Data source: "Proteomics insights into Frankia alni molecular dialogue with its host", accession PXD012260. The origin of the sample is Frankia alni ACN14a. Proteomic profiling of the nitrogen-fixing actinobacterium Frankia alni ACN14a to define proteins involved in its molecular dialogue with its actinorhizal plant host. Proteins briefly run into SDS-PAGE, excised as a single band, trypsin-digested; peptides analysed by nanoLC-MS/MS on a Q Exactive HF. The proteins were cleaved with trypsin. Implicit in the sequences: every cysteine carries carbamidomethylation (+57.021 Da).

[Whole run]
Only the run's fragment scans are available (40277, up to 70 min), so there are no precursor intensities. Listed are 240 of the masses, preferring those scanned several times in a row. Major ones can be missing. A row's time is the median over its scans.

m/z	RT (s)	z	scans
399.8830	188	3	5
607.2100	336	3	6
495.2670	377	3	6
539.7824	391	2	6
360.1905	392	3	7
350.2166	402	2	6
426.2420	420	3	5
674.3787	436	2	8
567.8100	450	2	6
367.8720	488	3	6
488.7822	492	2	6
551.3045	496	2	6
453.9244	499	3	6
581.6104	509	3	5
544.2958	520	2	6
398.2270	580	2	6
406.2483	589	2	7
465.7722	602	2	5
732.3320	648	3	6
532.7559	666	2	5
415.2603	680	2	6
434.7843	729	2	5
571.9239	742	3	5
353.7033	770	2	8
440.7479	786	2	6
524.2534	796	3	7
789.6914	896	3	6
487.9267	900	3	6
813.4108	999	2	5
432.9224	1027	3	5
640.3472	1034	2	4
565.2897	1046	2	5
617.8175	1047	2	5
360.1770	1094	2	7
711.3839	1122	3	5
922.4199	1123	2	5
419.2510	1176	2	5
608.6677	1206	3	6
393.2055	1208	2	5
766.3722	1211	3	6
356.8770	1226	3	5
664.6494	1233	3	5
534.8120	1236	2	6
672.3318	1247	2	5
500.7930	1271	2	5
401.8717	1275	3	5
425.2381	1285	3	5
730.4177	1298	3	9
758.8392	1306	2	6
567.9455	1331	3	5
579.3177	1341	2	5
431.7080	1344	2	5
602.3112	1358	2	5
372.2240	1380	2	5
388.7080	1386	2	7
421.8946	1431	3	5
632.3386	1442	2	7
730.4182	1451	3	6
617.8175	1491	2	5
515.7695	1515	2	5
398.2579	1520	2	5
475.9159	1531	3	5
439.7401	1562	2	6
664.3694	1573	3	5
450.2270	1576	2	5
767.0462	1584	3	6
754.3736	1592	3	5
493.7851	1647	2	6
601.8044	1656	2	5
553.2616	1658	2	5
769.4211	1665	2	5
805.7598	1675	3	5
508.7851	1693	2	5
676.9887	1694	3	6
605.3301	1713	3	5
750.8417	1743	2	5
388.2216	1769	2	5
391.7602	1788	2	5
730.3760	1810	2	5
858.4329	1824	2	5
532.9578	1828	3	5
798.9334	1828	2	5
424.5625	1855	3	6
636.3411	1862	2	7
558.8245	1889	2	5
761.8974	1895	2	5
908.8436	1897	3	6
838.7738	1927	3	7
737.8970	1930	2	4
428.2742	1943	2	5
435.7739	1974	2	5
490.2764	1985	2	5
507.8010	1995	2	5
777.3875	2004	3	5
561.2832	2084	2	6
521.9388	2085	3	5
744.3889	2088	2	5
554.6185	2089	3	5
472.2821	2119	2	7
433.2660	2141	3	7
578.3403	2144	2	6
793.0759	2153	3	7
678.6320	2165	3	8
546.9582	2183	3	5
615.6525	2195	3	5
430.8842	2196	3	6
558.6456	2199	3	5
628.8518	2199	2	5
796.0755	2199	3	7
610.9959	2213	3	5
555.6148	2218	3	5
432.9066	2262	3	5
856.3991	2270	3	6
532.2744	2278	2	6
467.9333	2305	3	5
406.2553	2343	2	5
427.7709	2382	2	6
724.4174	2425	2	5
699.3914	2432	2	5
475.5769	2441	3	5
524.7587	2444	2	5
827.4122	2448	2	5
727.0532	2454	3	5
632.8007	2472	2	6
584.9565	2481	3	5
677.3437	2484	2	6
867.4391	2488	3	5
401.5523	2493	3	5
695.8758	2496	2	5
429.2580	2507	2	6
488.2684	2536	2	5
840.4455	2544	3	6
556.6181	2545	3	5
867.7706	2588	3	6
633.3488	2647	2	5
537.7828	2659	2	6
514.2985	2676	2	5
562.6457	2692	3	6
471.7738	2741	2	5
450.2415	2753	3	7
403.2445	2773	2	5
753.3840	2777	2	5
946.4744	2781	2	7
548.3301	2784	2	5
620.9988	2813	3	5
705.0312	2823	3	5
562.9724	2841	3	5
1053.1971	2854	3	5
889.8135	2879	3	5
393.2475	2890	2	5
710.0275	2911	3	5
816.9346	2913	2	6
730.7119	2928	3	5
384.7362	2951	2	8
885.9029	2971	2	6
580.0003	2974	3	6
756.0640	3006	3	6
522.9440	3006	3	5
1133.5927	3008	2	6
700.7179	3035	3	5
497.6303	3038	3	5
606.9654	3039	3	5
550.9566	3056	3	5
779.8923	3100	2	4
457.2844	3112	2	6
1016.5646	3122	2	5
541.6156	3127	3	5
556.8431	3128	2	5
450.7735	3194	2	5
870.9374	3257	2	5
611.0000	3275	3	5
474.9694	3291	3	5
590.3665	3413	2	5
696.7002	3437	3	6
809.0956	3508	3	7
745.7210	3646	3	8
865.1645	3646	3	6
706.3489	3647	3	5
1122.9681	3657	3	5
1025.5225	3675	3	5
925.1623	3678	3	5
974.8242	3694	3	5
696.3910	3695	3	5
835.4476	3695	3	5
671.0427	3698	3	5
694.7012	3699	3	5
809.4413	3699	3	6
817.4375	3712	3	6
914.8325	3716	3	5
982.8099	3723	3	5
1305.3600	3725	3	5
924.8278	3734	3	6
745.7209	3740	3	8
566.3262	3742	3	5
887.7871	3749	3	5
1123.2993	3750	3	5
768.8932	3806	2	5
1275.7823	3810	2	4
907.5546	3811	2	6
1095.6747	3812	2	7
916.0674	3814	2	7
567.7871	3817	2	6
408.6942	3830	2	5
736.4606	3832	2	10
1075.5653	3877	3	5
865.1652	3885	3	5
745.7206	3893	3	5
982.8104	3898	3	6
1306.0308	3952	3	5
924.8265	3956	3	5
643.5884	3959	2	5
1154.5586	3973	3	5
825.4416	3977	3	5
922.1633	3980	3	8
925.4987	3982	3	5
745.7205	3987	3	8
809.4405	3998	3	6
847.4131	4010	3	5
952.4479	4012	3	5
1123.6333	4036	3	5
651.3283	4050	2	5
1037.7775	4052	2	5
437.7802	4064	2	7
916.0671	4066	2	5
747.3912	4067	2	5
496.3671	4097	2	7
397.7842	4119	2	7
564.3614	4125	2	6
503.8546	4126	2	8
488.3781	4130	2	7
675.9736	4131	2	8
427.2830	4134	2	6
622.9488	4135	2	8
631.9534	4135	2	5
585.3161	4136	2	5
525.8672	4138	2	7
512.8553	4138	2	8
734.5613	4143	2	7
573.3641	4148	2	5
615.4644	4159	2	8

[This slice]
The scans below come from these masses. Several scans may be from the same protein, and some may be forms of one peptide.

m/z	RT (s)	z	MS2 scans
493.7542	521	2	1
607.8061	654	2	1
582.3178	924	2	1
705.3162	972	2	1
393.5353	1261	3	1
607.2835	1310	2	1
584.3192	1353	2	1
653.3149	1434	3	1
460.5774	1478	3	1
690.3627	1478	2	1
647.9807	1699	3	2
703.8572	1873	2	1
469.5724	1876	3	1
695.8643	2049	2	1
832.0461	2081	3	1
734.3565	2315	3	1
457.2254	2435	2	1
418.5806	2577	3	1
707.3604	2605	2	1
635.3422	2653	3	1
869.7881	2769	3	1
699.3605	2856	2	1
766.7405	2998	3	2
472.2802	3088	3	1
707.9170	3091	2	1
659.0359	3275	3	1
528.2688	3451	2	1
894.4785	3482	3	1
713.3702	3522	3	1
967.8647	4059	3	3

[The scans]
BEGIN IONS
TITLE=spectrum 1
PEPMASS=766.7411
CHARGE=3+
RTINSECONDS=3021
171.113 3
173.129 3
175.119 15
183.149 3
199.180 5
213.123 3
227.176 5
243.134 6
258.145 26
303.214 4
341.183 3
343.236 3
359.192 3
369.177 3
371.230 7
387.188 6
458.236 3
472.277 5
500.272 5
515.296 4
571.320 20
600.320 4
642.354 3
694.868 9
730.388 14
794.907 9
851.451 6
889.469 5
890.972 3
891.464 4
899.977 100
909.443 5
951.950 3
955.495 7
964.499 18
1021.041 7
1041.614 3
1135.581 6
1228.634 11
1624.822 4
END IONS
Identified fragments:
| m/z | ion |
|---|---|
| 175.12 | y1 +R |
| 458.24 | y4 +PAD |
| 571.32 | y5 +L |
| 1135.58 | y11 |
| 694.87 | y13(2+) +PR |
| 730.39 | y14(2+) +A |
| 794.91 | y15(2+) +E |
| 851.45 | y16(2+) +L |
| 899.98 | y17(2+) +P |
| 964.50 | y18(2+) +E |
| 1021.04 | y19(2+) +L |
| 258.15 | b3 +SGL |
| 371.23 | b4 +L |
| 500.27 | b5 +E |
| 890.97 | y17-H2O(2+) |
| 891.46 | y17-NH3(2+) |
| 955.50 | y18-H2O(2+) |
| 343.24 | a4 |
| 472.28 | a5 |
| 171.11 | int(GL) |
| 199.18 | int(LL-CO) |
| 227.18 | int(LL) |
| 243.13 | int(LE) |
Likeliest peptide: SGLLEPLEAPRPPAPSDLPADR [99%]

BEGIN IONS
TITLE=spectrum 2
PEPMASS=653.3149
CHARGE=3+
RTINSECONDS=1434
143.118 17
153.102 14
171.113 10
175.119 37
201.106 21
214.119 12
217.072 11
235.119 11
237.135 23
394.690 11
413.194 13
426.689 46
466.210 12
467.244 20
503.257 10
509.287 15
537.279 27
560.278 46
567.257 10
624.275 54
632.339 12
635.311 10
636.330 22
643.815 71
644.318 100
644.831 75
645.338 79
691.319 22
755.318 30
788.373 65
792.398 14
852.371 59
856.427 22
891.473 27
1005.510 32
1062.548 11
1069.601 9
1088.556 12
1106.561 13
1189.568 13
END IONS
Identified fragments:
| m/z | ion |
|---|---|
| 175.12 | y1 +R |
| 466.21 | y4 +GSM(+15.99) |
| 567.26 | y5 +T |
| 624.28 | y6 +G |
| 755.32 | y7 +M |
| 852.37 | y8 +P |
| 426.69 | y8(2+) |
| 214.12 | b2 +VN |
| 537.28 | b5 +SVH |
| 792.40 | b8 +PTG |
| 891.47 | b9 +V |
| 1005.51 | b10 +N |
| 503.26 | b10(2+) |
| 1106.56 | b11 +T |
| 560.28 | y6-CH4SO |
| 691.32 | y7-CH4SO |
| 788.37 | y8-CH4SO |
| 394.69 | y8-CH4SO(2+) |
| 1088.56 | b11-H2O |
| 509.29 | a5 |
Likeliest peptide: VNSVHPTGVNTPMGTGSM(+15.99)R [99%]

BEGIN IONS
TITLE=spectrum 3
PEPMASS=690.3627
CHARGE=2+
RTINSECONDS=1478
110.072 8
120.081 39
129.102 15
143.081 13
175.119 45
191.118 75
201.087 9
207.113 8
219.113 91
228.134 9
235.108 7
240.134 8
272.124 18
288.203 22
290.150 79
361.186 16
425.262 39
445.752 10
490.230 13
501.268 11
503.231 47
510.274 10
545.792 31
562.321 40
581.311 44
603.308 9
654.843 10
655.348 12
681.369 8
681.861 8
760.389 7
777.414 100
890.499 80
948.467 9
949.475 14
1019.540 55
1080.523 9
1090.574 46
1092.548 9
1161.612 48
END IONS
Identified fragments:
| m/z | ion |
|---|---|
| 175.12 | y1 +R |
| 288.20 | y2 +I |
| 425.26 | y3 +H |
| 562.32 | y4 +H |
| 777.41 | y6 +SQ |
| 890.50 | y7 +L |
| 445.75 | y7(2+) |
| 1019.54 | y8 +E |
| 510.27 | y8(2+) |
| 1090.57 | y9 +A |
| 545.79 | y9(2+) |
| 1161.61 | y10 +A |
| 581.31 | y10(2+) |
| 654.84 | y11(2+) +F |
| 219.11 | b2 +AF |
| 290.15 | b3 +A |
| 361.19 | b4 +A |
| 490.23 | b5 +E |
| 603.31 | b6 +L |
| 760.39 | y6-NH3 |
| 501.27 | y8-H2O(2+) |
| 191.12 | a2 |
| 143.08 | int(AA) |
| 201.09 | int(AE) |
| 272.12 | int(AAE) |
| 110.07 | imm(H) |
| 120.08 | imm(F) |
| 655.35 | y11(2+) iso1 |
Likeliest peptide: AFAAELSQHHIR [99%]

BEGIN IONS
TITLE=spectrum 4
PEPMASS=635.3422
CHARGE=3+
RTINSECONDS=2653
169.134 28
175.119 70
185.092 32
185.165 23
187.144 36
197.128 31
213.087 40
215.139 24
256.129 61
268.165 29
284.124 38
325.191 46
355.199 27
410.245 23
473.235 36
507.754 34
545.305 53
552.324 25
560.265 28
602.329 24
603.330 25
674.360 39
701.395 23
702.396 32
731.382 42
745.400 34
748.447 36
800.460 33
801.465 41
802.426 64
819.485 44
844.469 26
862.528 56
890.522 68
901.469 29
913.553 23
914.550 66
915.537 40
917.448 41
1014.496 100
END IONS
Identified fragments:
| m/z | ion |
|---|---|
| 175.12 | y1 +R |
| 545.31 | y5 |
| 731.38 | y6 +W |
| 802.43 | y7 +A |
| 917.45 | y8 +D |
| 1014.50 | y9 +P |
| 507.75 | y9(2+) |
| 552.32 | b6 |
| 325.19 | b7(2+) +P |
| 748.45 | b8 +V |
| 819.49 | b9 +A |
| 410.25 | b9(2+) |
| 890.52 | b10 +A |
| 862.53 | a10 |
| 169.13 | int(PV-CO) |
| 185.09 | int(PD-CO) |
| 197.13 | int(PV) |
| 213.09 | int(PD) |
| 268.17 | int(PVA) |
| 284.12 | int(APD) |
Likeliest peptide: GAARPVPVAAPDAWAEAVR [99%]

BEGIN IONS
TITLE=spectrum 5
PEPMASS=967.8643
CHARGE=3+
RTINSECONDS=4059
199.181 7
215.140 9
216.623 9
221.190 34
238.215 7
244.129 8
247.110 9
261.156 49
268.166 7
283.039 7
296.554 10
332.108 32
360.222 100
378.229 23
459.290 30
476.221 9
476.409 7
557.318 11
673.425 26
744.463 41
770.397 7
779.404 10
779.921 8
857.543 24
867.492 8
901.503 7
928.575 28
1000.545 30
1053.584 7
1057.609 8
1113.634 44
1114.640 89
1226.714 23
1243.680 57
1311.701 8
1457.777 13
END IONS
Identified fragments: -
Likeliest peptide: not identified
Seems to contain ions of: VM(+15.99)QTSKPLVIISEDVEGEALATLVVNK (3+, m/z 967.20): b2 247.11, y2 261.16, y3 360.22, y4 459.29, b4 476.22, y6 673.43, y7 744.46, y8 857.54, b9 1000.55, b10 1113.63, y11 1114.64, b11 1226.71, y14 1457.78

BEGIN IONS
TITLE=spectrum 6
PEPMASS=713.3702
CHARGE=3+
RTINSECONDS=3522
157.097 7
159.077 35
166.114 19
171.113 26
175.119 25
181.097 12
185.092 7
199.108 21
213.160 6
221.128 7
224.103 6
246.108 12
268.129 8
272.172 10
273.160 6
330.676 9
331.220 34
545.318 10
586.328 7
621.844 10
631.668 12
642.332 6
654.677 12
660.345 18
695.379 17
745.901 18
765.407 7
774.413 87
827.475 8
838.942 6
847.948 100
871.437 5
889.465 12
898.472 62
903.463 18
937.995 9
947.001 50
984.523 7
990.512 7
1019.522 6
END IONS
Identified fragments:
| m/z | ion |
|---|---|
| 175.12 | y1 +R |
| 331.22 | y2 +R |
| 166.11 | y2(2+) |
| 545.32 | y4 +VD |
| 273.16 | y4(2+) |
| 660.35 | y5 +D |
| 330.68 | y5(2+) |
| 586.33 | y10(2+) |
| 621.84 | y11(2+) +A |
| 695.38 | y12(2+) +F |
| 745.90 | y13(2+) +T |
| 774.41 | y14(2+) +G |
| 847.95 | y15(2+) +F |
| 898.47 | y16(2+) +T |
| 947.00 | y17(2+) +P |
| 631.67 | y17(3+) |
| 990.51 | y18(2+) +S |
| 159.08 | b2 +TG |
| 246.11 | b3 +S |
| 642.33 | y5-H2O |
| 871.44 | y7-NH3 |
| 984.52 | y8-NH3 |
| 765.41 | y14-H2O(2+) |
| 838.94 | y15-H2O(2+) |
| 889.47 | y16-H2O(2+) |
| 938.00 | y17-H2O(2+) |
| 157.10 | int(SP-CO) |
| 171.11 | int(AV) |
| 181.10 | int(PT-H2O) |
| 185.09 | int(SP) |
| 199.11 | int(PT) |
| 213.16 | int(VL) |
Likeliest peptide: TGSPTFGTFAAVLLDDVDRR [99%]

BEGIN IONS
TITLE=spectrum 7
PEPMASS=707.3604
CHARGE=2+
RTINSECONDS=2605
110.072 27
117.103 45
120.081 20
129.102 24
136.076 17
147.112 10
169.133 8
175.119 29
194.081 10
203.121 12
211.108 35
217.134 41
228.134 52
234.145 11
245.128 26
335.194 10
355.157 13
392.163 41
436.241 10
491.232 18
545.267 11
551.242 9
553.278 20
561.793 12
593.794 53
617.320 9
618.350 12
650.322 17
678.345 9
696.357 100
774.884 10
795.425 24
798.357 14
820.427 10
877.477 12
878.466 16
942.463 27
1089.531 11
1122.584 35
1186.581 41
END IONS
Identified fragments:
| m/z | ion |
|---|---|
| 147.11 | y1 +K |
| 234.15 | y2 +S |
| 335.19 | y3 +T |
| 436.24 | y4 +T |
| 696.36 | y6 +PY |
| 795.43 | y7 +V |
| 942.46 | y8 +M(+15.99) |
| 1089.53 | y9 +F |
| 545.27 | y9(2+) |
| 1186.58 | y10 +P |
| 593.79 | y10(2+) |
| 228.13 | b2 +VQ |
| 129.10 | y1-H2O |
| 678.35 | y6-H2O |
| 878.47 | y8-CH4SO |
| 1122.58 | y10-CH4SO |
| 561.79 | y10-CH4SO(2+) |
| 211.11 | b2-NH3 |
| 217.13 | int(PF-CO) |
| 245.13 | int(PF) |
| 392.16 | int(PFM(+15.99)) |
| 491.23 | int(PFM(+15.99)V) |
| 120.08 | imm(F) |
| 136.08 | imm(Y) |
Likeliest peptide: VQPFM(+15.99)VPYTTSK [99%]

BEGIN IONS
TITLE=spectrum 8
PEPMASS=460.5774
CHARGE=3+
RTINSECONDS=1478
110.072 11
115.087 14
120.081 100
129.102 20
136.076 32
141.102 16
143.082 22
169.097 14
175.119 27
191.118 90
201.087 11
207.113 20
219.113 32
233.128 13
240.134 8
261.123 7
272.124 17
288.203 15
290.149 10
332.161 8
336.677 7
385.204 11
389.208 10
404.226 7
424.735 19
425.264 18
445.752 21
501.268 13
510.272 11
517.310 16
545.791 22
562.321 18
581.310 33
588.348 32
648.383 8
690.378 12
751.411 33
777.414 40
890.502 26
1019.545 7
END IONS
The same neutral mass as scan 3, in a different charge state and at about the same time. Shared peaks include scan 3's y4, y6, y7, y7(2+), y8, y8(2+), y9(2+) and y10(2+).
Identified fragments:
| m/z | ion |
|---|---|
| 175.12 | y1 +R |
| 288.20 | y2 +I |
| 425.26 | y3 +H |
| 562.32 | y4 +H |
| 690.38 | y5 +Q |
| 777.41 | y6 +S |
| 389.21 | y6(2+) |
| 890.50 | y7 +L |
| 445.75 | y7(2+) |
| 1019.55 | y8 +E |
| 510.27 | y8(2+) |
| 545.79 | y9(2+) +A |
| 581.31 | y10(2+) +A |
| 219.11 | b2 +AF |
| 290.15 | b3 +A |
| 501.27 | y8-H2O(2+) |
| 191.12 | a2 |
| 115.09 | int(AA-CO) |
| 143.08 | int(AA) |
| 201.09 | int(AE) |
| 272.12 | int(AAE) |
| 110.07 | imm(H) |
| 120.08 | imm(F) |
Likeliest peptide: AFAAELSQHHIR [99%]
Likely interfering peptide: APYALTQR (2+, m/z 460.25): b2 169.10, b3 332.16, y3 404.23, y4 517.31, y5 588.35, y6 751.41

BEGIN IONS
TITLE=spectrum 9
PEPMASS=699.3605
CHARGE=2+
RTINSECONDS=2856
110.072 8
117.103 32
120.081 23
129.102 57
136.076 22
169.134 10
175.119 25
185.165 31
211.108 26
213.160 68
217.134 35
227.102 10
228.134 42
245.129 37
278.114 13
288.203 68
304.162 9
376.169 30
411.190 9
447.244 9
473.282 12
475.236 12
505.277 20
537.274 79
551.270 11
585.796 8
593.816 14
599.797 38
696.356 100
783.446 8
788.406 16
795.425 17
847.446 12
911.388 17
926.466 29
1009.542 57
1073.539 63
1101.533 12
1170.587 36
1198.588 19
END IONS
Relative to scan 7, the neutral mass is about 16.00 Da lighter. Shared peaks include scan 7's b2, y6 and y7. Moved by the same mass, divided by the ion's charge: that scan's y8 to 926.47, y9 to 1073.54, y9(2+) to 537.27, y10 to 1170.59, y10(2+) to 585.80.
Identified fragments:
| m/z | ion |
|---|---|
| 696.36 | y6 |
| 795.43 | y7 +V |
| 926.47 | y8 +M |
| 1073.54 | y9 +F |
| 537.27 | y9(2+) |
| 1170.59 | y10 +P |
| 585.80 | y10(2+) |
| 228.13 | b2 +VQ |
| 129.10 | y1-H2O |
| 211.11 | b2-NH3 |
| 376.17 | int(PFM) |
| 475.24 | int(PFMV) |
| 120.08 | imm(F) |
| 136.08 | imm(Y) |
Likeliest peptide: VQPFMVPYTTSK [90%]

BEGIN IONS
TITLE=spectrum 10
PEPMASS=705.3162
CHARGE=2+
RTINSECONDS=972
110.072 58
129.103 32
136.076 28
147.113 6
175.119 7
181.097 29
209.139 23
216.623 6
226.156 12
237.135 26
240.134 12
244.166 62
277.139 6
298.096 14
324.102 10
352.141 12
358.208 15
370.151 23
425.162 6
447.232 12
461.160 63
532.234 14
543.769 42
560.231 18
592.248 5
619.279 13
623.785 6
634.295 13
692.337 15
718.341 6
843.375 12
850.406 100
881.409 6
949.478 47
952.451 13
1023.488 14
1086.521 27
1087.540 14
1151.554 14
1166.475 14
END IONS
Identified fragments:
| m/z | ion |
|---|---|
| 147.11 | y1 +K |
| 244.17 | y2 +P |
| 358.21 | y3 +N |
| 692.34 | y6 +GNY |
| 850.41 | y8 +GT |
| 949.48 | y9 +V |
| 543.77 | y10(2+) +H |
| 623.79 | y11(2+) +C |
| 324.10 | b2 +YC |
| 461.16 | b3 +H |
| 560.23 | b4 +V |
| 1166.48 | b10 |
| 129.10 | y1-H2O |
| 226.16 | y2-H2O |
| 532.23 | a4 |
| 209.14 | int(HV-CO) |
| 237.14 | int(HV) |
| 298.10 | int(CH) |
| 110.07 | imm(H) |
| 136.08 | imm(Y) |
Likeliest peptide: YCHVGTGNYNPK [99%]

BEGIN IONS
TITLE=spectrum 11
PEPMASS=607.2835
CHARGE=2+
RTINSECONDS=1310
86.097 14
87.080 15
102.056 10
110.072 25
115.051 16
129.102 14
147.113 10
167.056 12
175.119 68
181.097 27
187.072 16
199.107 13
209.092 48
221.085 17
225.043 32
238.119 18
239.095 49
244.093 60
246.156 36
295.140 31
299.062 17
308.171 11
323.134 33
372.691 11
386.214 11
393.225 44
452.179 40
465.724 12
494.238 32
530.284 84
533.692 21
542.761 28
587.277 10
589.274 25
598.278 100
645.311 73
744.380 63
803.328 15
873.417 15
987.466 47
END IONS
Identified fragments:
| m/z | ion |
|---|---|
| 175.12 | y1 +R |
| 246.16 | y2 +A |
| 393.23 | y3 +F |
| 530.28 | y4 +H |
| 645.31 | y5 +D |
| 744.38 | y6 +V |
| 372.69 | y6(2+) |
| 873.42 | y7 +E |
| 465.72 | y8(2+) +G |
| 987.47 | y9 +G |
| 494.24 | y9(2+) |
| 542.76 | y10(2+) +P |
| 209.09 | b2-H2O |
| 323.13 | b4-H2O |
| 452.18 | b5-H2O |
| 803.33 | b8-H2O |
| 102.06 | a1 |
| 199.11 | a2 |
| 598.28 | parent-H2O(2+) |
| 115.05 | int(GG) |
| 187.07 | int(GE) |
| 244.09 | int(GGE) |
| 110.07 | imm(H) |
Likeliest peptide: EPGGEVDHFAR [99%]

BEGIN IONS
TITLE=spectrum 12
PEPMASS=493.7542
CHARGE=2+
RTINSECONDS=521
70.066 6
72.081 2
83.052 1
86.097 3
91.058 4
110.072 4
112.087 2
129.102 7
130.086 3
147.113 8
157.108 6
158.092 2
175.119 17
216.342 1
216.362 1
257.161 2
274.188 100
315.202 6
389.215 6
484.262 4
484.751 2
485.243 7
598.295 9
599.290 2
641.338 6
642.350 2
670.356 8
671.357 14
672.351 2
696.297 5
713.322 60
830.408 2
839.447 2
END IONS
Identified fragments:
| m/z | ion |
|---|---|
| 175.12 | y1 +R |
| 274.19 | y2 +V |
| 389.22 | y3 +D |
| 830.41 | y8 |
| 598.30 | b6 |
| 713.32 | b7 +D |
| 157.11 | y1-H2O |
| 158.09 | y1-NH3 |
| 257.16 | y2-NH3 |
| 696.30 | b7-NH3 |
| 484.75 | parent-H2O(2+) |
| 485.24 | parent-NH3(2+) |
| 70.07 | imm(P) |
| 72.08 | imm(V) |
| 112.09 | imm(R-NH3) |
Likeliest peptide: RTAGPDDVR [99%]

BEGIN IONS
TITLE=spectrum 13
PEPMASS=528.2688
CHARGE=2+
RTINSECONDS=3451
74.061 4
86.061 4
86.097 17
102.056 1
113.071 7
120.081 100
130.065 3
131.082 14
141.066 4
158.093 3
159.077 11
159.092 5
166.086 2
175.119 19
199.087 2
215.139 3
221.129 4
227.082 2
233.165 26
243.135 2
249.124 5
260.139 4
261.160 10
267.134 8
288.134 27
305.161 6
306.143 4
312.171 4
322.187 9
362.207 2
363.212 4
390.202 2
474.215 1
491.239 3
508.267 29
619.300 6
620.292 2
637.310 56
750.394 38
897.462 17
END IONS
Identified fragments:
| m/z | ion |
|---|---|
| 175.12 | y1 +R |
| 322.19 | y2 +F |
| 508.27 | y3 +W |
| 637.31 | y4 +E |
| 750.39 | y5 +L |
| 897.46 | y6 +F |
| 159.08 | b2 +GT |
| 306.14 | b3 +F |
| 158.09 | y1-NH3 |
| 305.16 | y2-NH3 |
| 491.24 | y3-NH3 |
| 619.30 | y4-H2O |
| 141.07 | b2-H2O |
| 288.13 | b3-H2O |
| 131.08 | a2 |
| 215.14 | int(LE-CO) |
| 221.13 | int(TF-CO) |
| 233.17 | int(FL-CO) |
| 243.14 | int(LE) |
| 249.12 | int(TF) |
| 261.16 | int(FL) |
| 362.21 | int(TFL) |
| 390.20 | int(FLE) |
| 74.06 | imm(T) |
| 86.10 | imm(L/I) |
| 102.06 | imm(E) |
| 120.08 | imm(F) |
| 159.09 | imm(W) |
Likeliest peptide: GTFLEWFR [99%]

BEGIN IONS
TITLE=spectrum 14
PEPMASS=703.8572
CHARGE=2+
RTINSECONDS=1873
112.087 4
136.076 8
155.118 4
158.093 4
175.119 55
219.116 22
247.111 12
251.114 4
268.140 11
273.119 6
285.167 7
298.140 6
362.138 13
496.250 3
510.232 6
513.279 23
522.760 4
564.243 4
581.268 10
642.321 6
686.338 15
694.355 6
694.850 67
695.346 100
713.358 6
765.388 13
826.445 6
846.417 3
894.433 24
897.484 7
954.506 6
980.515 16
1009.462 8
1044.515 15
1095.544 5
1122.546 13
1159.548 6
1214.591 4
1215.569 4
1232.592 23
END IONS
Identified fragments:
| m/z | ion |
|---|---|
| 175.12 | y1 +R |
| 510.23 | y4 +GYD |
| 581.27 | y5 +A |
| 694.36 | y6 +I |
| 765.39 | y7 +A |
| 894.43 | y8 +E |
| 1009.46 | y9 +D |
| 1122.55 | y10 +I |
| 285.17 | b2 +QR |
| 513.28 | b4 +ID |
| 642.32 | b5 +E |
| 713.36 | b6 +A |
| 826.45 | b7 +I |
| 897.48 | b8 +A |
| 954.51 | b9 +G |
| 1232.59 | b11 +YD |
| 158.09 | y1-NH3 |
| 273.12 | y2-NH3 |
| 564.24 | y5-NH3 |
| 268.14 | b2-NH3 |
| 496.25 | b4-NH3 |
| 1214.59 | b11-H2O |
| 1215.57 | b11-NH3 |
| 694.85 | parent-H2O(2+) |
| 695.35 | parent-NH3(2+) |
| 112.09 | imm(R-NH3) |
| 136.08 | imm(Y) |
Likeliest peptide: QRIDEAIAGYDR [99%]

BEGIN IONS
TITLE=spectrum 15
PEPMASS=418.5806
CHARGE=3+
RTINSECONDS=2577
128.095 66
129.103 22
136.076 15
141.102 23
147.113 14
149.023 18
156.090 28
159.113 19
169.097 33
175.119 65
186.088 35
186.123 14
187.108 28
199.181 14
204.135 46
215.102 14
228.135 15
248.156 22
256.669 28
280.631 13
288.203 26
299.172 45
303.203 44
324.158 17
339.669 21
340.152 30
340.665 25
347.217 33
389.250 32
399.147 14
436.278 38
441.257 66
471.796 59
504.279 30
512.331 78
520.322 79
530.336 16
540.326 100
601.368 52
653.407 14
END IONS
Identified fragments:
| m/z | ion |
|---|---|
| 175.12 | y1 +R |
| 436.28 | y8(2+) |
| 471.80 | y9(2+) +A |
| 520.32 | y10(2+) +P |
| 347.22 | y10(3+) |
| 215.10 | b2 +VD |
| 187.11 | a2 |
Likeliest peptide: VDPAALTAALRR [70%] / other [30%]
Likely interfering peptide: GRLNVLANIVGK (3+, m/z 418.59): y1 147.11, y2 204.14, y3 303.20, b4 441.26, b5 540.33, y6 601.37, b6 653.41

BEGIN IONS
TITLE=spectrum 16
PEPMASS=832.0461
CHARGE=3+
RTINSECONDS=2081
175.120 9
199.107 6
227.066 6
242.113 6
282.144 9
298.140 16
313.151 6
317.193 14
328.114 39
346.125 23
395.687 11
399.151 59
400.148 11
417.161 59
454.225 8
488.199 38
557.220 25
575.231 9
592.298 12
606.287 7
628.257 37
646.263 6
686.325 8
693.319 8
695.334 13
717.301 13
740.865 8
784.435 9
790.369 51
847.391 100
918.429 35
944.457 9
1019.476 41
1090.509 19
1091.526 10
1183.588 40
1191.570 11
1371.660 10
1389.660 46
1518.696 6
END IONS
Identified fragments:
| m/z | ion |
|---|---|
| 175.12 | y1 +R |
| 918.43 | y15(2+) |
| 557.22 | b6 |
Likeliest peptide: TAGPDDVRLSDYQHDLMAEAMR with an M+3 precursor [30%] / TAGPDDVRLSDYQ(+0.98)HDLMAEAMR with an M+2 precursor [10%] / other [60%]

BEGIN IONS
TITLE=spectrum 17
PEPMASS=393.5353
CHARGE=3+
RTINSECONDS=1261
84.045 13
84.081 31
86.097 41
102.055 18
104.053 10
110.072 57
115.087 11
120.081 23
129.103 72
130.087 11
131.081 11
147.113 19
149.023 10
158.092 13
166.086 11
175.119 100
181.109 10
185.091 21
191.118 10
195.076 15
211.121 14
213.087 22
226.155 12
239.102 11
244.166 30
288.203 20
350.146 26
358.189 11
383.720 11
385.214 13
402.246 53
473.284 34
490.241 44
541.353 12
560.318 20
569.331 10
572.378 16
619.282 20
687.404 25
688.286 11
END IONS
Identified fragments:
| m/z | ion |
|---|---|
| 175.12 | y1 +R |
| 288.20 | y2 +I |
| 402.25 | y3 +N |
| 473.28 | y4 +A |
| 560.32 | y5 +S |
| 490.24 | b4 |
| 619.28 | b5 +E |
| 158.09 | y1-NH3 |
| 211.12 | b2-NH3 |
| 358.19 | b3-NH3 |
| 84.05 | imm(E-H2O) |
| 86.10 | imm(L/I) |
| 102.06 | imm(E) |
| 120.08 | imm(F) |
Likeliest peptide: ARFDESANIR [99%]

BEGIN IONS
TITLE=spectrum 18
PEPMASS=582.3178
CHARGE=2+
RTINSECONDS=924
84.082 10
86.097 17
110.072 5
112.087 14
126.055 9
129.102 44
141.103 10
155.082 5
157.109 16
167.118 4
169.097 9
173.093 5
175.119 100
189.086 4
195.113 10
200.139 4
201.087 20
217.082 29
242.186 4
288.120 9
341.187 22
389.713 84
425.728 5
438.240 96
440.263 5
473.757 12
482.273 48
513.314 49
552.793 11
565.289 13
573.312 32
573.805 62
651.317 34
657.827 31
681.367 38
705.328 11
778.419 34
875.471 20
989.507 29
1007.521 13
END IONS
Identified fragments:
| m/z | ion |
|---|---|
| 175.12 | y1 +R |
| 513.31 | y5 |
| 1007.52 | y10 |
| 651.32 | b6 |
| 989.51 | b10 |
| 157.11 | y1-H2O |
| 573.31 | parent-H2O(2+) |
| 573.81 | parent-NH3(2+) |
| 86.10 | imm(L/I) |
| 112.09 | imm(R-NH3) |
Likeliest peptide: RPANPDGPLAR [65%] / other [35%]

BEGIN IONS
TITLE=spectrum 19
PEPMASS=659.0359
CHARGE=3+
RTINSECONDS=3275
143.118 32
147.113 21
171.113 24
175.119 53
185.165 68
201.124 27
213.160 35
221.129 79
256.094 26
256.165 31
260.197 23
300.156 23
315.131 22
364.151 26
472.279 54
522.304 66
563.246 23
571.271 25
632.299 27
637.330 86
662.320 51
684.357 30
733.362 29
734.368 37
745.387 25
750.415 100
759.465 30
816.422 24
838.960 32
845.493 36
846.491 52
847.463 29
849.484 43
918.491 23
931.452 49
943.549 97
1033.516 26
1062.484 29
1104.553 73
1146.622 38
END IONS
Identified fragments:
| m/z | ion |
|---|---|
| 175.12 | y1 +R |
| 522.30 | y4 +ALY |
| 637.33 | y5 +D |
| 750.42 | y6 +I |
| 849.48 | y7 +V |
| 300.16 | int(IDA) |
Likeliest peptide: LKVNSLVDEQVIDALYR [90%]
Likely interfering peptide: TFDAQVVGTDPSSDLAIIK (3+, m/z 659.68): y1 147.11, y2 260.20, b3 364.15, b5 563.25, b6 662.32, y7 759.47, y8 846.49, y9 943.55

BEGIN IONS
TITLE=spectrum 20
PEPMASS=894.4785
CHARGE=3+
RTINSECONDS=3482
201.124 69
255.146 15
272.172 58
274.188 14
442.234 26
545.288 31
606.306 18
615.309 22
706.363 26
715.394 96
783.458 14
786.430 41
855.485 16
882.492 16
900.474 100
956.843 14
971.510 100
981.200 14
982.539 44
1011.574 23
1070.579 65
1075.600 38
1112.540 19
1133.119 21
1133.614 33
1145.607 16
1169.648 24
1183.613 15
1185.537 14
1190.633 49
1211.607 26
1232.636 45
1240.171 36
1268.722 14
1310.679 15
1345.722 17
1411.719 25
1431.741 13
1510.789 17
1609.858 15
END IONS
Identified fragments:
| m/z | ion |
|---|---|
| 272.17 | y2 +PR |
| 545.29 | y4 +CI |
| 715.39 | y6 +GI |
| 786.43 | y7 +A |
| 900.47 | y8 +N |
| 971.51 | y9 +A |
| 1070.58 | y10 +V |
| 1169.65 | y11 +V |
| 1268.72 | y12 +V |
| 855.49 | y16(2+) |
| 1011.57 | y19(2+) +AQL |
| 1075.60 | y21(2+) +GA |
| 1133.12 | y22(2+) +D |
| 1190.63 | y23(2+) +D |
| 1240.17 | y24(2+) +V |
| 201.12 | b2 +SI |
| 1183.61 | b12 |
| 1411.72 | b14 +LD |
| 706.36 | b14(2+) |
| 1510.79 | b15 +V |
| 1609.86 | b16 +V |
| 255.15 | y2-NH3 |
| 1133.61 | y22(2+) iso1 |
Likeliest peptide: SIVDDGAAQLGRLDVVVANAGICIPR with an M+2 precursor [99%]

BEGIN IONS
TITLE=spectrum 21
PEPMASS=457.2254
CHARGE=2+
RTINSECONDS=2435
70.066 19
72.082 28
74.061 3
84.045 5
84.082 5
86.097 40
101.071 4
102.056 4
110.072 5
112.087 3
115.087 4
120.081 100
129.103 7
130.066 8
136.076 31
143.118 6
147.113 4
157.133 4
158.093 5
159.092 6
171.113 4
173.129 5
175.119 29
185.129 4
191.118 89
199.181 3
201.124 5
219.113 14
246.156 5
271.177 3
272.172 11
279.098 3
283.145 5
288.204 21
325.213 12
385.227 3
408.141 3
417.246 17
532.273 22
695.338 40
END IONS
Identified fragments:
| m/z | ion |
|---|---|
| 175.12 | y1 +R |
| 288.20 | y2 +L |
| 417.25 | y3 +E |
| 532.27 | y4 +D |
| 695.34 | y5 +Y |
| 219.11 | b2 +AF |
| 158.09 | y1-NH3 |
| 271.18 | y2-NH3 |
| 191.12 | a2 |
| 279.10 | int(YD) |
| 408.14 | int(YDE) |
| 84.05 | imm(E-H2O) |
| 86.10 | imm(L/I) |
| 102.06 | imm(E) |
| 112.09 | imm(R-NH3) |
| 120.08 | imm(F) |
| 136.08 | imm(Y) |
Likeliest peptide: AFYDELR [99%]

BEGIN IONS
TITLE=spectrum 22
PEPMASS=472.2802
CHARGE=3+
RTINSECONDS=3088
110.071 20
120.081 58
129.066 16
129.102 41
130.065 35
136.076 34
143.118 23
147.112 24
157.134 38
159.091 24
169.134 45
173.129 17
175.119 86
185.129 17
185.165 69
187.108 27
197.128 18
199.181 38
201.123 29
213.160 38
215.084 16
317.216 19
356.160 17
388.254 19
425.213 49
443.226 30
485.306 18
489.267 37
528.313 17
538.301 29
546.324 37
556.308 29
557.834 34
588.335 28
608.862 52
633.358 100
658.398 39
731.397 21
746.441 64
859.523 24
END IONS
Identified fragments:
| m/z | ion |
|---|---|
| 147.11 | y1 +K |
| 317.22 | y3 +GL |
| 388.25 | y4 +A |
| 546.32 | y6 +SA |
| 633.36 | y7 +S |
| 746.44 | y8 +I |
| 859.52 | y9 +I |
| 129.07 | b2 +AG |
| 443.23 | b6 |
| 556.31 | b7 +I |
| 129.10 | y1-H2O |
| 528.31 | y6-H2O |
| 425.21 | b6-H2O |
| 538.30 | b7-H2O |
Likeliest peptide: AGGGSIIIISSAAGLK [99%]

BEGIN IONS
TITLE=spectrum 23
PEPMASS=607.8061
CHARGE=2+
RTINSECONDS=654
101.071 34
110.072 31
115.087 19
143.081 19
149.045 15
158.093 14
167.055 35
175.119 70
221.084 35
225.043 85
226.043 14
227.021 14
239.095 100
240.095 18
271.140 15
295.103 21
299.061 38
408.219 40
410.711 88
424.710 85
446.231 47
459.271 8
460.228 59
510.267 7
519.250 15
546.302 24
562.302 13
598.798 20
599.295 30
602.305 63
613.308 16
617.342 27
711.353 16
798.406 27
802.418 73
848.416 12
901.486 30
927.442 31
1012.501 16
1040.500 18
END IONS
Identified fragments:
| m/z | ion |
|---|---|
| 175.12 | y1 +R |
| 602.31 | y5 |
| 408.22 | y7(2+) +GR |
| 143.08 | b2 +AA |
| 271.14 | b3 +Q |
| 613.31 | b6 +EGR |
| 1040.50 | b10 |
| 158.09 | y1-NH3 |
| 798.41 | y7-NH3 |
| 927.44 | y8-NH3 |
| 115.09 | a2 |
| 1012.50 | a10 |
| 598.80 | parent-H2O(2+) |
| 599.30 | parent-NH3(2+) |
| 101.07 | imm(Q) |
Likeliest peptide: AAQEGRPCGIR [99%]
Likely interfering peptide: GGAGARPSGHAVGQASGGVAR (3+, m/z 607.31): y5 459.27, y6 546.30, b9 711.35, y9 802.42, b10 848.42, y10 901.49

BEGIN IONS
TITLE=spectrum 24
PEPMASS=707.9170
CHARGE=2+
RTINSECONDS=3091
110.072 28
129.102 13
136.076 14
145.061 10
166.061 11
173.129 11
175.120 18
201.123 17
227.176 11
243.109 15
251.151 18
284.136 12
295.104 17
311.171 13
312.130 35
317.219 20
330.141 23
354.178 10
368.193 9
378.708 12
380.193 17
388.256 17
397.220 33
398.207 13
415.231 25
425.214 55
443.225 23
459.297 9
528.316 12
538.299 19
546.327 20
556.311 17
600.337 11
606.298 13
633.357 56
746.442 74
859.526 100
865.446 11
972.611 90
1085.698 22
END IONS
The same neutral mass as scan 22, at another charge and at about the same time. The peaks in common include scan 22's b6, b7, y3, y4, y6, y7, y8 and y9.
Identified fragments:
| m/z | ion |
|---|---|
| 317.22 | y3 +GLK |
| 388.26 | y4 +A |
| 459.30 | y5 +A |
| 546.33 | y6 +S |
| 633.36 | y7 +S |
| 746.44 | y8 +I |
| 859.53 | y9 +I |
| 972.61 | y10 +I |
| 1085.70 | y11 +I |
| 243.11 | b4 |
| 330.14 | b5 +S |
| 443.23 | b6 +I |
| 556.31 | b7 +I |
| 129.10 | y1-H2O |
| 528.32 | y6-H2O |
| 312.13 | b5-H2O |
| 425.21 | b6-H2O |
| 538.30 | b7-H2O |
| 415.23 | a6 |
| 145.06 | int(GS) |
| 173.13 | int(SI-CO) |
| 201.12 | int(SI) |
| 227.18 | int(II) |
Likeliest peptide: AGGGSIIIISSAAGLK [99%]

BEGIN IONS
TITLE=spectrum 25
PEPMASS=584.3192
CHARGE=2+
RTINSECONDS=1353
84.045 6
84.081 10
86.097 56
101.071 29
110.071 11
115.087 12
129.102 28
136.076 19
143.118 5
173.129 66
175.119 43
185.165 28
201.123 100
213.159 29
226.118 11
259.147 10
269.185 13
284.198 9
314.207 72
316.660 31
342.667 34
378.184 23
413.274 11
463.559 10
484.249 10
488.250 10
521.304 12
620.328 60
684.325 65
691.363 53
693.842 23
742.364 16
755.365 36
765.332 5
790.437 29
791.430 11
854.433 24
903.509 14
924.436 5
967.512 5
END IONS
Identified fragments:
| m/z | ion |
|---|---|
| 175.12 | y1 +R |
| 684.33 | y5 |
| 342.67 | y5(2+) |
| 755.37 | y6 +A |
| 378.18 | y6(2+) |
| 854.43 | y7 +V |
| 967.51 | y8 +L |
| 201.12 | b2 +SL |
| 314.21 | b3 +L |
| 413.27 | b4 +V |
| 620.33 | y5-CH4SO |
| 691.36 | y6-CH4SO |
| 790.44 | y7-CH4SO |
| 173.13 | a2 |
| 185.17 | int(LV-CO) |
| 213.16 | int(LV) |
| 226.12 | int(PQ) |
| 284.20 | int(LVA) |
| 84.05 | imm(Q-NH3) |
| 86.10 | imm(L/I) |
| 101.07 | imm(Q) |
| 110.07 | imm(H) |
Likeliest peptide: SLLVAPQHM(+15.99)R [99%]

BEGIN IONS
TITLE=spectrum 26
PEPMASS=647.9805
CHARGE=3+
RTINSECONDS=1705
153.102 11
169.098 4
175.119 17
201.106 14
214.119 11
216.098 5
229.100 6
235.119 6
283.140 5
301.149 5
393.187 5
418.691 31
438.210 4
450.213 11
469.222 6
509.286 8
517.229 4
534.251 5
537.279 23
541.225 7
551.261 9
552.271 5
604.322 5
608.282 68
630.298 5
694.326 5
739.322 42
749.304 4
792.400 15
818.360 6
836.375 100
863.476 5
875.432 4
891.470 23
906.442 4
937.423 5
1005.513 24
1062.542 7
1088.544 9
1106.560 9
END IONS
Relative to scan 2, the neutral mass is about 16.00 Da lighter. The peaks in common include that scan's b2, b5, b8, b9, b10, b11 and y1. Shifted by that mass: scan 2's y4 to 450.21, y5 to 551.26, y6 to 608.28, y7 to 739.32, y8 to 836.38.
Identified fragments:
| m/z | ion |
|---|---|
| 175.12 | y1 +R |
| 393.19 | y3 +SM |
| 450.21 | y4 +G |
| 551.26 | y5 +T |
| 608.28 | y6 +G |
| 739.32 | y7 +M |
| 836.38 | y8 +P |
| 418.69 | y8(2+) |
| 937.42 | y9 +T |
| 214.12 | b2 +VN |
| 301.15 | b3 +S |
| 537.28 | b5 +VH |
| 792.40 | b8 +PTG |
| 891.47 | b9 +V |
| 1005.51 | b10 +N |
| 1106.56 | b11 +T |
| 818.36 | y8-H2O |
| 517.23 | y10-H2O(2+) |
| 694.33 | y14-H2O(2+) |
| 283.14 | b3-H2O |
| 1088.54 | b11-H2O |
| 509.29 | a5 |
| 863.48 | a9 |
| 201.11 | int(PM-CO) |
| 216.10 | int(NT) |
| 229.10 | int(PM) |
| 235.12 | int(HP) |
| 438.21 | int(NSVH) |
Likeliest peptide: VNSVHPTGVNTPMGTGSMR [99%]

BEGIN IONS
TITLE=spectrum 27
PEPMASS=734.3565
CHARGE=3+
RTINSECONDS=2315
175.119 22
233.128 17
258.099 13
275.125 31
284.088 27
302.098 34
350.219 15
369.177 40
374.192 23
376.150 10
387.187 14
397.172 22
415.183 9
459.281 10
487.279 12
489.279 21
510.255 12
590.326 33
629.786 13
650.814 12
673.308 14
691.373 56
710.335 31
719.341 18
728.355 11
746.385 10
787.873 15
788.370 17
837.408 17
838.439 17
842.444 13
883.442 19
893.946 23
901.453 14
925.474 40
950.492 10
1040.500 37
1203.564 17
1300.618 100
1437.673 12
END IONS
Identified fragments:
| m/z | ion |
|---|---|
| 175.12 | y1 +R |
| 489.28 | y4 +SVQ |
| 590.33 | y5 +T |
| 691.37 | y6 +T |
| 838.44 | y7 +F |
| 925.47 | y8 +S |
| 1040.50 | y9 +D |
| 1203.56 | y10 +Y |
| 1300.62 | y11 +P |
| 650.81 | y11(2+) |
| 1437.67 | y12 +H |
| 719.34 | y12(2+) |
| 787.87 | y13(2+) +H |
| 837.41 | y14(2+) +V |
| 893.95 | y15(2+) +L |
| 950.49 | y16(2+) +I |
| 302.10 | b3 +EGD |
| 415.18 | b4 +I |
| 901.45 | b8 |
| 710.34 | y12-H2O(2+) |
| 284.09 | b3-H2O |
| 397.17 | b4-H2O |
| 510.26 | b5-H2O |
| 746.39 | b7-H2O |
| 883.44 | b8-H2O |
| 673.31 | b12-H2O(2+) |
| 387.19 | a4 |
| 728.36 | parent-H2O(3+) |
| 275.13 | int(HH) |
| 350.22 | int(LVH) |
| 374.19 | int(VHH) |
| 376.15 | int(PYD) |
| 487.28 | int(LVHH) |
| 788.37 | y13(2+) iso1 |
Likeliest peptide: EGDILVHHPYDSFTTSVQR [99%]

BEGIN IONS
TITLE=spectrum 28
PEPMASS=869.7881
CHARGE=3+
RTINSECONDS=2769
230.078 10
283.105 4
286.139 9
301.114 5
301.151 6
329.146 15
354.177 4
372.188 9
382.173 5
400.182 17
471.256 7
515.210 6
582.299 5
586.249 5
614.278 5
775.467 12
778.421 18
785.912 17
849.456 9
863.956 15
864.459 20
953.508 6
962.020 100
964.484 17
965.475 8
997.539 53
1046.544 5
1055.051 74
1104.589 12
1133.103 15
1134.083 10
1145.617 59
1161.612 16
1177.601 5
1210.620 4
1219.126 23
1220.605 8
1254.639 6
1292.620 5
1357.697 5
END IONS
Identified fragments:
| m/z | ion |
|---|---|
| 775.47 | y7 |
| 1145.62 | y11 |
| 1357.70 | y13 +PD |
| 785.91 | y15(2+) +GR |
| 863.96 | y17(2+) +GV |
| 962.02 | y19(2+) +PV |
| 997.54 | y20(2+) +A |
| 1055.05 | y21(2+) +D |
| 1104.59 | y22(2+) +V |
| 1133.10 | y23(2+) +G |
| 1161.61 | y24(2+) +G |
| 1219.13 | y25(2+) +D |
| 1254.64 | y26(2+) +A |
| 286.14 | b3 +VAD |
| 400.18 | b5 +GG |
| 614.28 | b7 +VD |
| 953.51 | y19-NH3(2+) |
| 1046.54 | y21-NH3(2+) |
| 382.17 | b5-H2O |
| 372.19 | a5 |
| 230.08 | int(DGG) |
| 301.11 | int(ADGG) |
| 329.15 | int(DGGV) |
| 864.46 | y17(2+) iso1 |
Likeliest peptide: VADGGVDAPVGVGRPDPSADTTLTALR [99%]

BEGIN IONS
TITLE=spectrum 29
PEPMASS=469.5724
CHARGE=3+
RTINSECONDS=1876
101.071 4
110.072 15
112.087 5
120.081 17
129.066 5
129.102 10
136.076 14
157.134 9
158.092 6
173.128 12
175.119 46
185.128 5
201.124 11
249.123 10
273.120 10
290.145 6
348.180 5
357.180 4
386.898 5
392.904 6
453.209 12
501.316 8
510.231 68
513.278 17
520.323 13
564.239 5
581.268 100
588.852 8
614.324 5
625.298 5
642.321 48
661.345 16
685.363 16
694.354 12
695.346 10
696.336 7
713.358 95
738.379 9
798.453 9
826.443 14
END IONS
The same neutral mass as scan 14, at another charge and at about the same time. Shared peaks include scan 14's b4, b5, b6, b7, y1, y4, y5 and y6.
Identified fragments:
| m/z | ion |
|---|---|
| 175.12 | y1 +R |
| 290.15 | y2 +D |
| 453.21 | y3 +Y |
| 510.23 | y4 +G |
| 581.27 | y5 +A |
| 694.35 | y6 +I |
| 513.28 | b4 |
| 642.32 | b5 +E |
| 713.36 | b6 +A |
| 357.18 | b6(2+) |
| 826.44 | b7 +I |
| 158.09 | y1-NH3 |
| 273.12 | y2-NH3 |
| 564.24 | y5-NH3 |
| 625.30 | b5-NH3 |
| 695.35 | b6-H2O |
| 696.34 | b6-NH3 |
| 348.18 | b6-H2O(2+) |
| 101.07 | a1 |
| 614.32 | a5 |
| 685.36 | a6 |
| 798.45 | a7 |
| 129.07 | int(AG) |
| 157.13 | int(AI-CO) |
| 185.13 | int(AI) |
| 112.09 | imm(R-NH3) |
| 136.08 | imm(Y) |
Likeliest peptide: QRIDEAIAGYDR [99%]

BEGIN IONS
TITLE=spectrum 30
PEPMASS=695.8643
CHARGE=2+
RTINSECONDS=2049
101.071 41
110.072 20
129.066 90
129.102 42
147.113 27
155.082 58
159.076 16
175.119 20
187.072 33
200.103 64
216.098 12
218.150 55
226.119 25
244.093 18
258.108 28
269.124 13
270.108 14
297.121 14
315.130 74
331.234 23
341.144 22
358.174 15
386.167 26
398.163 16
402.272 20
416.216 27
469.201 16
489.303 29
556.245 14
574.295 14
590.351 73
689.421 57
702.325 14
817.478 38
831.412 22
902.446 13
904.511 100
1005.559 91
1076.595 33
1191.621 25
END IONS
Identified fragments:
| m/z | ion |
|---|---|
| 147.11 | y1 +K |
| 218.15 | y2 +A |
| 331.23 | y3 +I |
| 402.27 | y4 +A |
| 489.30 | y5 +S |
| 590.35 | y6 +T |
| 689.42 | y7 +V |
| 817.48 | y8 +Q |
| 904.51 | y9 +S |
| 1005.56 | y10 +T |
| 1076.60 | y11 +A |
| 1191.62 | y12 +D |
| 129.07 | b2 +GA |
| 200.10 | b3 +A |
| 315.13 | b4 +D |
| 386.17 | b5 +A |
| 129.10 | y1-H2O |
| 297.12 | b4-H2O |
| 469.20 | b6-H2O |
| 101.07 | a2 |
| 358.17 | a5 |
| 159.08 | int(SA) |
| 187.07 | int(AD) |
| 216.10 | int(SQ) |
| 258.11 | int(AAD) |
| 416.22 | int(TSQV) |
Likeliest peptide: GAADATSQVTSAIAK [99%]

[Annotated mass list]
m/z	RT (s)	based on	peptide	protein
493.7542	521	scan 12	RTAGPDDVR	ppk
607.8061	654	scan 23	AAQEGRPCGIR	ppk
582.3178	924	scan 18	RPANPDGPLAR (uncertain)	SseB protein N-terminal domain-containing protein (Q0RF97), if the peptide is right
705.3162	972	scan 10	YCHVGTGNYNPK	ppk
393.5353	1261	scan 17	ARFDESANIR	ppk
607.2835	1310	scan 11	EPGGEVDHFAR	ppk
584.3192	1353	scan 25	SLLVAPQHM(+15.99)R	ppk
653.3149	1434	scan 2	VNSVHPTGVNTPMGTGSM(+15.99)R	Carveol dehydrogenase ((+)-trans-carveol dehydrogenase) (CDH), NAD(P)-binding domain (Q0RKH6)
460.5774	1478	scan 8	AFAAELSQHHIR	Carveol dehydrogenase ((+)-trans-carveol dehydrogenase) (CDH), NAD(P)-binding domain (Q0RKH6)
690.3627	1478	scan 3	AFAAELSQHHIR	Carveol dehydrogenase ((+)-trans-carveol dehydrogenase) (CDH), NAD(P)-binding domain (Q0RKH6)
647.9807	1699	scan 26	VNSVHPTGVNTPMGTGSMR	Carveol dehydrogenase ((+)-trans-carveol dehydrogenase) (CDH), NAD(P)-binding domain (Q0RKH6)
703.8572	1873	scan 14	QRIDEAIAGYDR	Carveol dehydrogenase ((+)-trans-carveol dehydrogenase) (CDH), NAD(P)-binding domain (Q0RKH6)
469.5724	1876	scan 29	QRIDEAIAGYDR	Carveol dehydrogenase ((+)-trans-carveol dehydrogenase) (CDH), NAD(P)-binding domain (Q0RKH6)
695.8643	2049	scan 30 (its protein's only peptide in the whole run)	GAADATSQVTSAIAK	Leucine-binding protein domain-containing protein (Q0RG88) (rests on one peptide)
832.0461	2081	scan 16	TAGPDDVRLSDYQHDLMAEAMR with an M+3 precursor (only a guess)	ppk, if the peptide is right
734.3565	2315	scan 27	EGDILVHHPYDSFTTSVQR	ppk
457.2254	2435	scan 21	AFYDELR	rfbC
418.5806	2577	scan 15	VDPAALTAALRR (uncertain)	SseB protein N-terminal domain-containing protein (Q0RF97), if the peptide is right
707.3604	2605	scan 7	VQPFM(+15.99)VPYTTSK	Carveol dehydrogenase ((+)-trans-carveol dehydrogenase) (CDH), NAD(P)-binding domain (Q0RKH6)
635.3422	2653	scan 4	GAARPVPVAAPDAWAEAVR	SseB protein N-terminal domain-containing protein (Q0RF97)
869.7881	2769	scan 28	VADGGVDAPVGVGRPDPSADTTLTALR	SseB protein N-terminal domain-containing protein (Q0RF97)
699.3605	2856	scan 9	VQPFMVPYTTSK	Carveol dehydrogenase ((+)-trans-carveol dehydrogenase) (CDH), NAD(P)-binding domain (Q0RKH6)
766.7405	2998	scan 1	SGLLEPLEAPRPPAPSDLPADR	ppk
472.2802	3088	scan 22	AGGGSIIIISSAAGLK	Carveol dehydrogenase ((+)-trans-carveol dehydrogenase) (CDH), NAD(P)-binding domain (Q0RKH6)
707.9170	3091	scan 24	AGGGSIIIISSAAGLK	Carveol dehydrogenase ((+)-trans-carveol dehydrogenase) (CDH), NAD(P)-binding domain (Q0RKH6)
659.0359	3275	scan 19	LKVNSLVDEQVIDALYR	ppk
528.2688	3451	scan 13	GTFLEWFR	rfbC
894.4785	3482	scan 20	SIVDDGAAQLGRLDVVVANAGICIPR with an M+2 precursor	Carveol dehydrogenase ((+)-trans-carveol dehydrogenase) (CDH), NAD(P)-binding domain (Q0RKH6)
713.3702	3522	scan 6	TGSPTFGTFAAVLLDDVDRR	rfbC
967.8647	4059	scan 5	no label	-

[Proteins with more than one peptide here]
- Scans 1, 10, 11, 12, 17, 19, 23, 25 and 27: 9 peptides of Polyphosphate kinase (ppk, Q0RDL0). These scans cover residues 14-35, 194-204, 378-396, 445-454, 493-504, 543-552, 565-592 and 702-710 of its 728 residues. Scan 16 may belong here too.
- Scans 2, 3, 7, 8, 9, 14, 20, 22, 24, 26 and 29: 6 peptides of Carveol dehydrogenase ((+)-trans-carveol dehydrogenase) (CDH), NAD(P)-binding domain (FRAAL3338, Q0RKH6). These scans cover residues 74-99, 134-161 and 170-212 of its 260 residues.
- Scans 4 and 28: 2 peptides of SseB protein N-terminal domain-containing protein (FRAAL5217, Q0RF97). These scans cover residues 139-157 and 215-241 of its 390 residues. Scans 15 and 18 may belong here too.
- Scans 6, 13 and 21: 3 peptides of dTDP-4-dehydrorhamnose 3,5-epimerase (dTDP-4-keto-6-deoxyglucose 3,5-epimerase) (dTDP-L-rhamnose synthetase) (rfbC, Q0RD59). These scans cover residues 24-31, 90-109 and 192-198 of its 208 residues.